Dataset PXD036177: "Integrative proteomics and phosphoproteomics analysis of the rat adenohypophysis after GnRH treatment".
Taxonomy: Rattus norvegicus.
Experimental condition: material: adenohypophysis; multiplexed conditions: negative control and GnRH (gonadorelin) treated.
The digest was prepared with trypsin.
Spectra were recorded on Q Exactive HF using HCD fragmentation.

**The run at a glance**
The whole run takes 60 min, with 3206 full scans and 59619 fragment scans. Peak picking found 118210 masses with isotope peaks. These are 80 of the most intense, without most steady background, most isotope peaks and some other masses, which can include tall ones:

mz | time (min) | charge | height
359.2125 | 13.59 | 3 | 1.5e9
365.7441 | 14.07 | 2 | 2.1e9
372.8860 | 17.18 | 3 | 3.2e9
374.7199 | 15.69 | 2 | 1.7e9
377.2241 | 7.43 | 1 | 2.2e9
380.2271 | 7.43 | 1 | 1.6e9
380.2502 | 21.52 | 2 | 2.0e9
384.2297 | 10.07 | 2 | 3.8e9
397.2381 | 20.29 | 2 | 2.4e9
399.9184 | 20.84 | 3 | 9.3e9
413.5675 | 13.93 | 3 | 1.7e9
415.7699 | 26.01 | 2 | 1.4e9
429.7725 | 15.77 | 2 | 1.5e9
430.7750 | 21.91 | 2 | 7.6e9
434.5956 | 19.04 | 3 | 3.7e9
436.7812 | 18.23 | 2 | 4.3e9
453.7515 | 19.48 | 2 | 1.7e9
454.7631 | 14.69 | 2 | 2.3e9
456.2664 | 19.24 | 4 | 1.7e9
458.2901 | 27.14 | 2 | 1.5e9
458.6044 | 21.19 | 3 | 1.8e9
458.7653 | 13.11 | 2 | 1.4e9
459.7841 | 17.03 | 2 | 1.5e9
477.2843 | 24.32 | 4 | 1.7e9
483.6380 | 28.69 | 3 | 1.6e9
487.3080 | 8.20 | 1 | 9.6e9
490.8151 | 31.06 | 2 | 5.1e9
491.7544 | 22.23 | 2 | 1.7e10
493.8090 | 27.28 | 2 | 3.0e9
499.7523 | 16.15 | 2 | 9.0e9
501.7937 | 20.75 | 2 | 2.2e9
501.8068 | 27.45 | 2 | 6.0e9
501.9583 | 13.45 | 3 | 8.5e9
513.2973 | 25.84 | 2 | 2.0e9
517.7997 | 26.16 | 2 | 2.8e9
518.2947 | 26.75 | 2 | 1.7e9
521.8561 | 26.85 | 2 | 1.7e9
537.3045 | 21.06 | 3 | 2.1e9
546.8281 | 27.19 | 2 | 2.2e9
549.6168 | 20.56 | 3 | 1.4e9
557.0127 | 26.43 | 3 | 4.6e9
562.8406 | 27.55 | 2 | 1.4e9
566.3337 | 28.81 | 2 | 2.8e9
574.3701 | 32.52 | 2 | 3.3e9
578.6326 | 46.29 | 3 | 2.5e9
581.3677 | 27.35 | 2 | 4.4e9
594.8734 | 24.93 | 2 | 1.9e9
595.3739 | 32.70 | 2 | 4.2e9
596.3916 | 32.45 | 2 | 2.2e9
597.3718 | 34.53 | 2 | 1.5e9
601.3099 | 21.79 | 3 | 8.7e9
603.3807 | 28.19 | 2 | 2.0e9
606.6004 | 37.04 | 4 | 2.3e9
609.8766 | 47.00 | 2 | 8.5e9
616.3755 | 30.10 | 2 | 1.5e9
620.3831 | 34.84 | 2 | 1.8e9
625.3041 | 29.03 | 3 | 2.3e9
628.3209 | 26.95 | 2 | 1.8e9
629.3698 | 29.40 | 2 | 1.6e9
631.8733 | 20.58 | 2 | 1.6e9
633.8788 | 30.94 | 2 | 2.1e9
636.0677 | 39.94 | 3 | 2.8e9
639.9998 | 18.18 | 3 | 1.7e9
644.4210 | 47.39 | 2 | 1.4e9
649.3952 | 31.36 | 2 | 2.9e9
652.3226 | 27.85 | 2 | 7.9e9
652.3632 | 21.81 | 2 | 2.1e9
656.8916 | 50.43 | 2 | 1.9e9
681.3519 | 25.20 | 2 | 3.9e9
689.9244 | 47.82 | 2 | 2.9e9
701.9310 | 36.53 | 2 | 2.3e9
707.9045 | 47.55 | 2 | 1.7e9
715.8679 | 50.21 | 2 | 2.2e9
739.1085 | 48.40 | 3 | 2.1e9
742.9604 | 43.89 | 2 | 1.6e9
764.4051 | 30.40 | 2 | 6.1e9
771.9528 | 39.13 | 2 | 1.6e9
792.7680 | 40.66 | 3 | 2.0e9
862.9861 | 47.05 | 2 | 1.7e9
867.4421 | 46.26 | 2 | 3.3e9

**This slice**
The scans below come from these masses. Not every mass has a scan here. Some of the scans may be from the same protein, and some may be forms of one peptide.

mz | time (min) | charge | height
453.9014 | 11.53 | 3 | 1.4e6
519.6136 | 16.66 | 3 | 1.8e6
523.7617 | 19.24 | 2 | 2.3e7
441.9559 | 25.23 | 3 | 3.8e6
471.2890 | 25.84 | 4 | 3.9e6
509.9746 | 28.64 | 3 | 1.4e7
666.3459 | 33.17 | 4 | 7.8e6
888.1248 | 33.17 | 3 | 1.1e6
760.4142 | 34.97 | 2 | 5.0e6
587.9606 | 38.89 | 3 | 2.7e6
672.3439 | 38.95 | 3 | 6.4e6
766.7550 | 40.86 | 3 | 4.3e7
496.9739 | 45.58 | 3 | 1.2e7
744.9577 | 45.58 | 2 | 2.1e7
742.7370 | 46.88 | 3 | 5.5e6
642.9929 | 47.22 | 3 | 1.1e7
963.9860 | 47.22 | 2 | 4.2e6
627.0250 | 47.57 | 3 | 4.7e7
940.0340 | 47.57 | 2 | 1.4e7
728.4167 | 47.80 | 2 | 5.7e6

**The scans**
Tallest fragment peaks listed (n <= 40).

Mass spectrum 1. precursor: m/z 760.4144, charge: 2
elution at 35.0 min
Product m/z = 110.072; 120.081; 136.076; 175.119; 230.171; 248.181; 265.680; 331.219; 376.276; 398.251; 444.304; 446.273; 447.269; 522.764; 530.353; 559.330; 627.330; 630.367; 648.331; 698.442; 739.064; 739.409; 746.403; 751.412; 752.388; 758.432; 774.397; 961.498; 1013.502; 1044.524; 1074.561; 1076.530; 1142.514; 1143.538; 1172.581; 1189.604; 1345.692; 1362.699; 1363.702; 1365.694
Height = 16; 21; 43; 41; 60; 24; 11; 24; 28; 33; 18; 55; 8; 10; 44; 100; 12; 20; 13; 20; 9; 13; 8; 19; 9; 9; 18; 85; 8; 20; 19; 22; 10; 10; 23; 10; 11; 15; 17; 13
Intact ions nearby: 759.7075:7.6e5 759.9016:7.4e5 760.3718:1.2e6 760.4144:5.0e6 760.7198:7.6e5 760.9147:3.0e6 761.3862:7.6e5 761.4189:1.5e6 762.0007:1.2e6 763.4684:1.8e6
Interpreted peaks:
y1 175.119
whole tag 230.171
b1 331.219
b2 444.304
y4 446.273
b3 559.330
b4 630.367
y6 648.331
precursor-H2O^2 751.412
y9 961.498
b8 1074.561
y10 1076.530
y11-NH3 1172.581
y11 1189.604
Possible peptides:
1. [+229.1629]-TLN[+0.9840]ALESDSLAR | 99%
Protein: AP2-associated protein kinase 1 (Aak1, A0A8I6A6D5)

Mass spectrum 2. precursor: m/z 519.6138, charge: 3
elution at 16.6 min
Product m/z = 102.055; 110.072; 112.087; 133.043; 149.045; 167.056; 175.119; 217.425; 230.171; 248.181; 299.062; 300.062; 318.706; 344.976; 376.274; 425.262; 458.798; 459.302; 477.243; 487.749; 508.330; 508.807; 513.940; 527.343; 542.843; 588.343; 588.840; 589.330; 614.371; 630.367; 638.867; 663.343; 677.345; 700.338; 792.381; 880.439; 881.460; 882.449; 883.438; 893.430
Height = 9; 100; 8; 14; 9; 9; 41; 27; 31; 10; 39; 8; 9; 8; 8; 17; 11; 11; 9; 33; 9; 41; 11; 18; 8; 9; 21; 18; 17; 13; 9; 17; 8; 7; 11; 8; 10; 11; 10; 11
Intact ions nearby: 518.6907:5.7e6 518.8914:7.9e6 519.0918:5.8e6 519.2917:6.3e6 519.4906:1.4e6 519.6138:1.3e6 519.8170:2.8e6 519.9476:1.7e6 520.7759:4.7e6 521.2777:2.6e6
Interpreted peaks:
immonium E 102.055
immonium H 110.072
immonium R-NH3 112.087
y1 175.119
whole tag 230.171
y4 477.243
precursor-NH3^3 513.940
b3 527.343
y6 663.343
y7 792.381
y8 893.430
Possible peptides:
1. [+229.1629]-LPSHTESVTSNR | 99%
Protein: AP2-associated protein kinase 1 (Aak1, A0A8I6A6D5)

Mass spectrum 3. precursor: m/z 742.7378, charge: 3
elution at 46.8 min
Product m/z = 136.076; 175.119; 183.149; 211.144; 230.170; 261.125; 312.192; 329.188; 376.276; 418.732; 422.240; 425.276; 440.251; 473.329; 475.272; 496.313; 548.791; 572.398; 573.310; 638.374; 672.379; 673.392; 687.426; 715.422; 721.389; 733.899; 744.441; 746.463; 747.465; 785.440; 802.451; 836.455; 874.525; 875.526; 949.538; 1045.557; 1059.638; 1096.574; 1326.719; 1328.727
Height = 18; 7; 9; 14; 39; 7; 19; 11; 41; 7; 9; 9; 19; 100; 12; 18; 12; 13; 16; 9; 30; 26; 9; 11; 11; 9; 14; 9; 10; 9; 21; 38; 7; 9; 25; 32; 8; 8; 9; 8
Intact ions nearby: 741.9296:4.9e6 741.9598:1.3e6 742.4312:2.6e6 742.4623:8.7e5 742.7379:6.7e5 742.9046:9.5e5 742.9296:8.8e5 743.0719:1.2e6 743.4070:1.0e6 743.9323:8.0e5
Interpreted peaks:
immonium Y 136.076
whole tag 230.170
int IM[+15.9949] 261.125
y1 376.276
y2 473.329
y3 572.398
b4 673.392
y4 687.426
y5 802.451
b5 836.455
b6 949.538
b7 1096.574
Possible peptides:
1. [+229.1629]-VC[+57.0215]ALYIM[+15.9949]AGTVDDVPK[+229.1629] | 99%
Protein: Malectin (Mlec, Q5FVQ4)

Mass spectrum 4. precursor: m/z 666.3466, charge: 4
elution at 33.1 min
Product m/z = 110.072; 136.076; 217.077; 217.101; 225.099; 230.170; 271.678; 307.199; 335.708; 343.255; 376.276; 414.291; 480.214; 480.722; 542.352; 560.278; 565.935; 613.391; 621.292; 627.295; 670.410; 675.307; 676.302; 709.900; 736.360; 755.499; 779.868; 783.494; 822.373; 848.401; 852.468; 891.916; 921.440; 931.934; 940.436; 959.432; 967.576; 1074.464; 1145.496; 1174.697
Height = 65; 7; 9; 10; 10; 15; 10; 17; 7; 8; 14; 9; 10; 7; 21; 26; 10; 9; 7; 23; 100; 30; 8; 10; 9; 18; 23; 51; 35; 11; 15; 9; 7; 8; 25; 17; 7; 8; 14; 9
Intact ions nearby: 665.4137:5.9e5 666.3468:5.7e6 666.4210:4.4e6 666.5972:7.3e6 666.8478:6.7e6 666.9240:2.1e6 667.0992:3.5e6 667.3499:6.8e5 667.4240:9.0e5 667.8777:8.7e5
Interpreted peaks:
immonium H 110.072
int SH 225.099
whole tag 230.170
b2 414.291
y8^2 480.214
b3 542.352
y5 560.278
y15^3 565.935
b4 613.391
y17^3 627.295
b5 670.410
y6 675.307
b12^2 709.900
y13^2 736.360
a6 755.499
y14^2 779.868
b6 783.494
y7 822.373
y15^2 848.401
b15^2 852.468
y16^2 891.916
y17-NH3^2 931.934
y17^2 940.436
y8 959.432
b8 967.576
y9 1074.464
y10 1145.496
Possible peptides:
1. [+229.1629]-ALQAGLPSHSVQVADHFDSNSPR | 98%
Protein: AP2-associated protein kinase 1 (Aak1, A0A8I6A6D5)

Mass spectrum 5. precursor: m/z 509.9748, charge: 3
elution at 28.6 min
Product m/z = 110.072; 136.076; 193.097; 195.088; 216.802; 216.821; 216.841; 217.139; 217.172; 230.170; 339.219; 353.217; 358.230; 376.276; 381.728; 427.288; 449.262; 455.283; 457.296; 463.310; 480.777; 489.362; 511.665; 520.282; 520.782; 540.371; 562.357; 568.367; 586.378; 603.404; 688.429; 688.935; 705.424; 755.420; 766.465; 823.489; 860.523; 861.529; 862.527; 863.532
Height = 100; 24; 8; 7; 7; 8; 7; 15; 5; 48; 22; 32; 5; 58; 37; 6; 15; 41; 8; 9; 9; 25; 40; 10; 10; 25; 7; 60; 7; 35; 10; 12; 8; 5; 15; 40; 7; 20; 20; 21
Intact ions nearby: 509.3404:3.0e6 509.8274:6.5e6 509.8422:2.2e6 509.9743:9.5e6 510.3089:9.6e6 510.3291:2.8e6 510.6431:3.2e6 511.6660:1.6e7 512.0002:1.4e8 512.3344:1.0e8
Interpreted peaks:
immonium H 110.072
immonium Y 136.076
int HG 195.088
whole tag 230.170
b4^2 353.217
y1 376.276
b5^2 381.728
a2 427.288
b2 455.283
y6^2 480.777
y2 489.362
b7^2 520.282
b7^2+i 520.782
a3 540.371
b3 568.367
y3-NH3 586.378
y3 603.404
b4 705.424
y4 766.465
y5 823.489
Possible peptides:
1. [+229.1629]-PQIHGYNLK[+229.1629] | 99%
Protein: Elongator complex protein 2 (Elp2, Q496Z0)

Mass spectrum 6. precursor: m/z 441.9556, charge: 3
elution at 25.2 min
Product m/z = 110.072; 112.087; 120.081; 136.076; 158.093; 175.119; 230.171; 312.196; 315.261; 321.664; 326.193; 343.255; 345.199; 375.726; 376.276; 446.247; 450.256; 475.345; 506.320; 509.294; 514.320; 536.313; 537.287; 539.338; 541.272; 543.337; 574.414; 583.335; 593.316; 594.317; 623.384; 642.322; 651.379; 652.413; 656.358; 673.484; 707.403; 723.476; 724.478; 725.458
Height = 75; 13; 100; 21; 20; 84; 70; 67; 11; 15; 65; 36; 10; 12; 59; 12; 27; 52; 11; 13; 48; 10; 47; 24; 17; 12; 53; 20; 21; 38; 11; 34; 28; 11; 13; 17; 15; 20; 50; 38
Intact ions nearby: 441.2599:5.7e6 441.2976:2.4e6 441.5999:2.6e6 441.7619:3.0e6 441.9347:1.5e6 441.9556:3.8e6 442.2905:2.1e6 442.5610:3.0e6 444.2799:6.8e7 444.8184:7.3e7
Interpreted peaks:
immonium H 110.072
whole tag 230.171
a1 315.261
b4^2 326.193
b1 343.255
b5^2 375.726
y1 376.276
y2 475.345
b3 514.320
y3 574.414
a4 623.384
b4 651.379
y4 673.484
Possible peptides:
1. [+229.1629]-LNGHVVVK[+229.1629] | 99%
Protein: Malectin (Mlec, Q5FVQ4)

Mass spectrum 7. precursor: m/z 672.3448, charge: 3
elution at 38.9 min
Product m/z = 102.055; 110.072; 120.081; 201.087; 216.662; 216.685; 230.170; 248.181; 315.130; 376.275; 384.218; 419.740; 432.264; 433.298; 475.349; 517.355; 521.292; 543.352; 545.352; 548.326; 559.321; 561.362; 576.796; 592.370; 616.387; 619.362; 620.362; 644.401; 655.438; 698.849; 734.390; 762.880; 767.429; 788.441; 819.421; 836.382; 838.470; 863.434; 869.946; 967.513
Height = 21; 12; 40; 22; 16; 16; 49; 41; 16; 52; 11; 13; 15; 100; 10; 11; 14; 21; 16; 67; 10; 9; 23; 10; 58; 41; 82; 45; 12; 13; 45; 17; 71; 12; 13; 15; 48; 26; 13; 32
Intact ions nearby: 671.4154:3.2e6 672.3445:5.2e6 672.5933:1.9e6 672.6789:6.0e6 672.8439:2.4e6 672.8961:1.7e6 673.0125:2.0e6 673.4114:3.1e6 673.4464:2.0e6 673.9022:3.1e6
Interpreted peaks:
immonium E 102.055
immonium F 120.081
int AE 201.087
whole tag 230.170
int AEN 315.130
y1 376.275
y2 433.298
b3 521.292
y3 548.326
a4 592.370
y4 619.362
b4 620.362
y5 734.390
b5 767.429
b6 838.470
y6 863.434
b7 967.513
Possible peptides:
1. [+229.1629]-YAGVFAENAEDADGK[+229.1629] | 99%
Protein: C1GALT1-specific chaperone 1 (C1galt1c1, Q499P3)

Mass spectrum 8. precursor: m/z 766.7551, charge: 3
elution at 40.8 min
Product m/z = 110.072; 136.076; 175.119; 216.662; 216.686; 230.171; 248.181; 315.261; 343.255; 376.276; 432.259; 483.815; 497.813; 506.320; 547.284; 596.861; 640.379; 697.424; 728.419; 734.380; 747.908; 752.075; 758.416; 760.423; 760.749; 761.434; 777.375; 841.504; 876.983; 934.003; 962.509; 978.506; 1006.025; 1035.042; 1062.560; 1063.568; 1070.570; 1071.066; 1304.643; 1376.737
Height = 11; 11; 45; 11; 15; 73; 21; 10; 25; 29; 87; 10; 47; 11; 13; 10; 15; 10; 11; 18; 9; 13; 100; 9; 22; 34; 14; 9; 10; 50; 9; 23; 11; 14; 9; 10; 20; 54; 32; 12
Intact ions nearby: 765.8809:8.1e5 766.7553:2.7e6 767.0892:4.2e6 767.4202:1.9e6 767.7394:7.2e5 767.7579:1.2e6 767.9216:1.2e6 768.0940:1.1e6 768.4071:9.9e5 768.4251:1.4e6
Interpreted peaks:
immonium Y 136.076
y1 175.119
whole tag 230.171
a1 315.261
b1 343.255
y4 432.259
b4^2 497.813
b2 506.320
y5 547.284
b6^2 596.861
b7^2 640.379
precursor-H2O^3 760.749
b9^2 761.434
y7 777.375
b12^2 934.003
b13^2 962.509
y15^2 978.506
b14^2 1006.025
b15^2 1062.560
y12 1304.643
Possible peptides:
1. [+229.1629]-LYMK[+229.1629]PTSLETEDGSIR | 99%
Protein: Elongator complex protein 2 (Elp2, Q496Z0)

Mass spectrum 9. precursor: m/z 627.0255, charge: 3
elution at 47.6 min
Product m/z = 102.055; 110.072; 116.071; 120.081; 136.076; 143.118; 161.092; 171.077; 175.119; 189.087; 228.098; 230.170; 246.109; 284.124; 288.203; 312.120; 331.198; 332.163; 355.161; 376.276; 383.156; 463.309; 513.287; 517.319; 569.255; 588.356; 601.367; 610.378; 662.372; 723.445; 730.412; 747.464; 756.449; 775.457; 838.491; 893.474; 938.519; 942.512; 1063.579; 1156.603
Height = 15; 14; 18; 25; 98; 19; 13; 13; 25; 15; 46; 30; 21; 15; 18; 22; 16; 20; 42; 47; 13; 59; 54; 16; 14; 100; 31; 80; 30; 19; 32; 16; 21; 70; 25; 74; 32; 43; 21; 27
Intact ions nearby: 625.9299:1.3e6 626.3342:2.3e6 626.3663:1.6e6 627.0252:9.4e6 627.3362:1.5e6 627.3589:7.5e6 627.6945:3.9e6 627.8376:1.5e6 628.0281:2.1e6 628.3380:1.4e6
Interpreted peaks:
immonium F 120.081
whole tag 230.170
int PAAD 355.161
y1 376.276
y2 463.309
b3 517.319
int PAADVD 569.255
b4 588.356
y3 610.378
b6 756.449
y5 838.491
b8 942.512
b10 1156.603
Possible peptides:
1. [+229.1629]-SSLAPAADVDIFSK[+229.1629] | 99%
Protein: AP2-associated protein kinase 1 (Aak1, A0A8I6A6D5)

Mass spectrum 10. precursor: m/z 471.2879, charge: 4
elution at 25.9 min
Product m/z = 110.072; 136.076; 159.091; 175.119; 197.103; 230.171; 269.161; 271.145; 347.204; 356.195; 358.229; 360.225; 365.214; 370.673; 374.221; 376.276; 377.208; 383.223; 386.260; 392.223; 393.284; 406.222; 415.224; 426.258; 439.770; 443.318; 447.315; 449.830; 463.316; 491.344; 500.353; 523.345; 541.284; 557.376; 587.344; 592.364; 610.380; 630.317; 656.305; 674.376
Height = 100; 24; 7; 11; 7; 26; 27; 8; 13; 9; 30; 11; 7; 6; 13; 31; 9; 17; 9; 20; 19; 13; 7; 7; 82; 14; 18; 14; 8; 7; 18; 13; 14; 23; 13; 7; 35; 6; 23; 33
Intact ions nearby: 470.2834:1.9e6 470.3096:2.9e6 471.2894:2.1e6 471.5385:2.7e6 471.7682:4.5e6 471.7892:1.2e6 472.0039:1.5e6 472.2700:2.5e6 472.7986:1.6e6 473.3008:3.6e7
Interpreted peaks:
immonium H 110.072
y1 175.119
whole tag 230.171
y5^2 271.145
y3 347.204
b3^2 393.284
b4^2 449.830
b5-H2O^2 491.344
b5^2 500.353
y5 541.284
b6^2 557.376
y6 656.305
Possible peptides:
1. [+229.1629]-K[+229.1629]VVITNLN[+0.9840]GHTAR | 99%
Protein: Elongator complex protein 2 (Elp2, Q496Z0)

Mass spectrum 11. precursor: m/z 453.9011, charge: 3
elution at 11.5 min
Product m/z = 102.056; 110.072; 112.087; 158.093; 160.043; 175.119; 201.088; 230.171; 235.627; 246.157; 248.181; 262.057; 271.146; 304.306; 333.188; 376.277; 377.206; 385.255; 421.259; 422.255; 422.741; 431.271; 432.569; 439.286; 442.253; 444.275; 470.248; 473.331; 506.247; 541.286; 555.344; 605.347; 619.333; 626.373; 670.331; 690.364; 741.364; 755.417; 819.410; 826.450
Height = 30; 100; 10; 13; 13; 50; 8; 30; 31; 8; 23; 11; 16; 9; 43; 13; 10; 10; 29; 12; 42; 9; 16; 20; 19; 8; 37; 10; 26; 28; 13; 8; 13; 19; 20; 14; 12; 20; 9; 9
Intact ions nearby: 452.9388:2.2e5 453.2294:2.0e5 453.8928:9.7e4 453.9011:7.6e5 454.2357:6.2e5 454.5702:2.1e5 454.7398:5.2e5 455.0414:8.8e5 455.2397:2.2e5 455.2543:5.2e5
Interpreted peaks:
immonium E 102.056
immonium H 110.072
immonium R-NH3 112.087
y1-NH3 158.093
y1 175.119
int AE 201.088
whole tag 230.171
y4^2 235.627
y2 246.157
y5^2 271.146
y3 333.188
b1 377.206
precursor-CH4SO^3 432.569
b2-CH4SO 442.253
y4 470.248
b2 506.247
y5 541.286
b3 619.333
b4-CH4SO 626.373
y6 670.331
b4 690.364
y7 741.364
b5-CH4SO 755.417
b5 819.410
b6-CH4SO 826.450
Possible peptides:
1. [+229.1629]-M[+15.9949]ELAEAHSAR | 99%
Protein: Similar to CG31653-PA, isoform CRA_a (Bltp3b, A6IFS5)

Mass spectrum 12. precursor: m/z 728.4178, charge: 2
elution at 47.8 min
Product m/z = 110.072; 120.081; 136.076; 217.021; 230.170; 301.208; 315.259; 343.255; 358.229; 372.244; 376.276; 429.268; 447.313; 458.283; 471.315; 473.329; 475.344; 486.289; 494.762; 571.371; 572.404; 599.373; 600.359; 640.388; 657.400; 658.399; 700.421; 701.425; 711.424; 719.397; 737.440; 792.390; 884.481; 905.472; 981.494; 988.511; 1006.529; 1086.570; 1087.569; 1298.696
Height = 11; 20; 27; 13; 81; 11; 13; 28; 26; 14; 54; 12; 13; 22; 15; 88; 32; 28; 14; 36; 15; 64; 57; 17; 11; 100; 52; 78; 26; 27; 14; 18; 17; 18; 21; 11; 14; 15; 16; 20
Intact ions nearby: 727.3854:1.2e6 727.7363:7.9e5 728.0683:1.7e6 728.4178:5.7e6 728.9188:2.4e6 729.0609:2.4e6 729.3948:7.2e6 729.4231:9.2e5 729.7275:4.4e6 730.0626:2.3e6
Interpreted peaks:
immonium F 120.081
whole tag 230.170
a1 315.259
b1 343.255
y1 376.276
y2 475.344
b4 719.397
y4 737.440
b6 981.494
Possible peptides:
1. [+229.1629]-LFNDFDVK[+229.1629] | 98%
Protein: Similar to CG31653-PA, isoform CRA_a (Bltp3b, A6IFS5)

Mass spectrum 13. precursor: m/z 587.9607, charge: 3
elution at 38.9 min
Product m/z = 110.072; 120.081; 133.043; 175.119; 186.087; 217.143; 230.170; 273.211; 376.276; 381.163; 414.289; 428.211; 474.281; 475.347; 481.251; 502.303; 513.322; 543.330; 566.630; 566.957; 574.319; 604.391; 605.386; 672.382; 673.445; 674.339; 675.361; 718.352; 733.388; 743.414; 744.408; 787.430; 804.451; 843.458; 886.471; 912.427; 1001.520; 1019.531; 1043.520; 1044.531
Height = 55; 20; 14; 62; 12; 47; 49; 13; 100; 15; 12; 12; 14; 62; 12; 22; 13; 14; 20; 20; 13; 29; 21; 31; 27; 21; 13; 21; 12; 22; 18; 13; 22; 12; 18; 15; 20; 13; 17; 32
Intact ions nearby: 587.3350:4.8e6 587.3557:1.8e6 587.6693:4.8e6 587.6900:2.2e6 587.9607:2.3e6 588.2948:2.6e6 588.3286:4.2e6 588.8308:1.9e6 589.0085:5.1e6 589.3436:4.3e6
Interpreted peaks:
immonium H 110.072
immonium C(cam) 133.043
y1 175.119
whole tag 230.170
y6^2 428.211
y3 474.281
b3-CH4SO 513.322
precursor-CH4SO^3 566.630
b4-H2O 672.382
y5 718.352
b6-CH4SO 843.458
y7 912.427
b7 1044.531
Possible peptides:
1. [+229.1629]-M[+15.9949]LSLC[+57.0215]GHEDWIR | 90%
Protein: Elongator complex protein 2 (Elp2, Q496Z0)

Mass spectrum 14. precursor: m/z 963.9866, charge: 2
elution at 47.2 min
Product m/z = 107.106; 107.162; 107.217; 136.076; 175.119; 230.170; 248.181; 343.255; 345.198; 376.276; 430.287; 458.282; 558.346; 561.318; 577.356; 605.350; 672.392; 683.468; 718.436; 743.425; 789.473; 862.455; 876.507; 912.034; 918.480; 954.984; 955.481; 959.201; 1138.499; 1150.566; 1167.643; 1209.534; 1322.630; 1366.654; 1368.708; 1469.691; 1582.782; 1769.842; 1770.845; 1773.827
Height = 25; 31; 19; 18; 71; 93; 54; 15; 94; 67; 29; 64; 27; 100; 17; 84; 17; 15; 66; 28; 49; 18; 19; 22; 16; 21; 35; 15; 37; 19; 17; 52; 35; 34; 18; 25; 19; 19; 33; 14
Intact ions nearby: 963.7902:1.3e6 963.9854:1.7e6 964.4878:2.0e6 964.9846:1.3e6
Interpreted peaks:
y1 175.119
whole tag 230.170
b1 345.198
a2 430.287
b2 458.282
y4 561.318
a3 577.356
b3 605.350
b4 718.436
b5 789.473
b6 876.507
precursor-H2O^2 954.984
precursor-NH3^2 955.481
y9 1138.499
y10 1209.534
y11 1322.630
b10 1366.654
y12 1469.691
y13 1582.782
Possible peptides:
1. [+229.1629]-DLFLASC[+57.0215]SQDC[+57.0215]LIR | 99%
Protein: Elongator complex protein 2 (Elp2, Q496Z0)

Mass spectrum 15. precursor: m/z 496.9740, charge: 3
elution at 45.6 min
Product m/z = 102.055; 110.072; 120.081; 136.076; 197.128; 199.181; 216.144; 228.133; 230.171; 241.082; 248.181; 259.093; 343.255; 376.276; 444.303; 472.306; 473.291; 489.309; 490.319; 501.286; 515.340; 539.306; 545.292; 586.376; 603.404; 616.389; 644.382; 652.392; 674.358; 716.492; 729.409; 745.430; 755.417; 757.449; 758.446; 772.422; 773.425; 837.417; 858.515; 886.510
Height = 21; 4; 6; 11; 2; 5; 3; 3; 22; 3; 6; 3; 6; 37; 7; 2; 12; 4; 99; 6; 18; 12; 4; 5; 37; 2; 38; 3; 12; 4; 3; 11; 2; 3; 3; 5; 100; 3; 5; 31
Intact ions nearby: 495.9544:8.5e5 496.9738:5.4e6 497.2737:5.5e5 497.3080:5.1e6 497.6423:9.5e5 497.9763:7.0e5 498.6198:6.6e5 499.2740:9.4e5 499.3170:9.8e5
Interpreted peaks:
immonium E 102.055
int LN 228.133
whole tag 230.171
int EE-H2O 241.082
int EE 259.093
b1 343.255
y1 376.276
b2 444.303
y2-H2O 472.306
y2-NH3 473.291
y2 490.319
b3 515.340
y3-NH3 586.376
y3 603.404
a4 616.389
b4 644.382
y4 716.492
a5 745.430
b5-H2O 755.417
b5 773.425
a6 858.515
b6 886.510
Possible peptides:
1. [+229.1629]-LTAEELLNK[+229.1629] | 99%
Protein: AP2-associated protein kinase 1 (Aak1, A0A8I6A6D5)

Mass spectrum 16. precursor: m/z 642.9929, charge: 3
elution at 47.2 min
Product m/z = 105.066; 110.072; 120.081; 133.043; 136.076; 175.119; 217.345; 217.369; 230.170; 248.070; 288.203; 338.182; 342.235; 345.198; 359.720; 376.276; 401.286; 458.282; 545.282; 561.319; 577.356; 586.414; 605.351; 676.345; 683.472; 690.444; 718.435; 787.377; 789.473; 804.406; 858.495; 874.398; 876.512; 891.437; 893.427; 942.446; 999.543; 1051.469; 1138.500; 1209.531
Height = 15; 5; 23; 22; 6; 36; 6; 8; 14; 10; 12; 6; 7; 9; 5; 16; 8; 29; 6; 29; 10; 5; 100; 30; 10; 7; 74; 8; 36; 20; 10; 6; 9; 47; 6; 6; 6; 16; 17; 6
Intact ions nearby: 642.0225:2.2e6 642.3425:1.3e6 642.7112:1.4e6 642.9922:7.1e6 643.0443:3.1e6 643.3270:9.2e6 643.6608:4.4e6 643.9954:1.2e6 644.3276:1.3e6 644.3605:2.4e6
The same neutral mass as scan 14, in a different charge state and at about the same time. Shared peaks include scan 14's b3, b4, b5, b6, y1, y4, y9 and y10.
Interpreted peaks:
immonium F 120.081
immonium C(cam) 133.043
y1 175.119
whole tag 230.170
int SC[+57.0215] 248.070
y2 288.203
b1 345.198
y3 401.286
b2 458.282
y4 561.319
a3 577.356
b3 605.351
y5 676.345
a4 690.444
b4 718.435
y6-NH3 787.377
b5 789.473
y6 804.406
b6-H2O 858.495
b6 876.512
y7 891.437
y8 1051.469
y9 1138.500
y10 1209.531
Possible peptides:
1. [+229.1629]-DLFLASC[+57.0215]SQDC[+57.0215]LIR | 99%
Protein: Elongator complex protein 2 (Elp2, Q496Z0)

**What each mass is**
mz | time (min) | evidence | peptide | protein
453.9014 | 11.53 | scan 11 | [+229.1629]-M[+15.9949]ELAEAHSAR | Bltp3b
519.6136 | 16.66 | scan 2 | [+229.1629]-LPSHTESVTSNR | Aak1
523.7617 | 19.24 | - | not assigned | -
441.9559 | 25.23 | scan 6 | [+229.1629]-LNGHVVVK[+229.1629] | Mlec
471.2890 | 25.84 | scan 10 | [+229.1629]-K[+229.1629]VVITNLN[+0.9840]GHTAR | Elp2
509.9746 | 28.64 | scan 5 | [+229.1629]-PQIHGYNLK[+229.1629] | Elp2
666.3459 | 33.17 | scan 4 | [+229.1629]-ALQAGLPSHSVQVADHFDSNSPR | Aak1
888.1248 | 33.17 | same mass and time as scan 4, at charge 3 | [+229.1629]-ALQAGLPSHSVQVADHFDSNSPR | Aak1
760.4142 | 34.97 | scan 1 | [+229.1629]-TLN[+0.9840]ALESDSLAR | Aak1
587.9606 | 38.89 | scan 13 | [+229.1629]-M[+15.9949]LSLC[+57.0215]GHEDWIR | Elp2
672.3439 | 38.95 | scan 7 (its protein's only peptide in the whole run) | [+229.1629]-YAGVFAENAEDADGK[+229.1629] | C1galt1c1 (rests on one peptide)
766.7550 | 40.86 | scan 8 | [+229.1629]-LYMK[+229.1629]PTSLETEDGSIR | Elp2
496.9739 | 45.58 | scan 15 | [+229.1629]-LTAEELLNK[+229.1629] | Aak1
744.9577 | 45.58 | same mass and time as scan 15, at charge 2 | [+229.1629]-LTAEELLNK[+229.1629] | Aak1
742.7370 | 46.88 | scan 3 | [+229.1629]-VC[+57.0215]ALYIM[+15.9949]AGTVDDVPK[+229.1629] | Mlec
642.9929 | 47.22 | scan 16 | [+229.1629]-DLFLASC[+57.0215]SQDC[+57.0215]LIR | Elp2
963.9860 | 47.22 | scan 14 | [+229.1629]-DLFLASC[+57.0215]SQDC[+57.0215]LIR | Elp2
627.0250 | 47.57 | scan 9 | [+229.1629]-SSLAPAADVDIFSK[+229.1629] | Aak1
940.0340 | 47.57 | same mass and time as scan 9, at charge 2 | [+229.1629]-SSLAPAADVDIFSK[+229.1629] | Aak1
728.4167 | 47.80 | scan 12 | [+229.1629]-LFNDFDVK[+229.1629] | Bltp3b

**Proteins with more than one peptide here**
- Scans 1, 2, 4, 9 and 15: 5 peptides of AP2-associated protein kinase 1 (Aak1, A0A8I6A6D5). These scans cover residues 707-715, 845-856, 971-982, 1082-1095 and 1175-1197 of its 1305 residues.
- Scans 3 and 6: 2 peptides of Malectin (Mlec, Q5FVQ4). These scans cover residues 143-150 and 204-219 of its 291 residues.
- Scans 5, 8, 10, 13, 14 and 16: 5 peptides of Elongator complex protein 2 (Elp2, Q496Z0). These scans cover residues 48-60, 200-211, 221-234, 238-253 and 433-441 of its 821 residues.
- Scans 11 and 12: 2 peptides of Similar to CG31653-PA, isoform CRA_a (Bltp3b, A6IFS5). These scans cover residues 309-316 and 1440-1449 of its 1467 residues.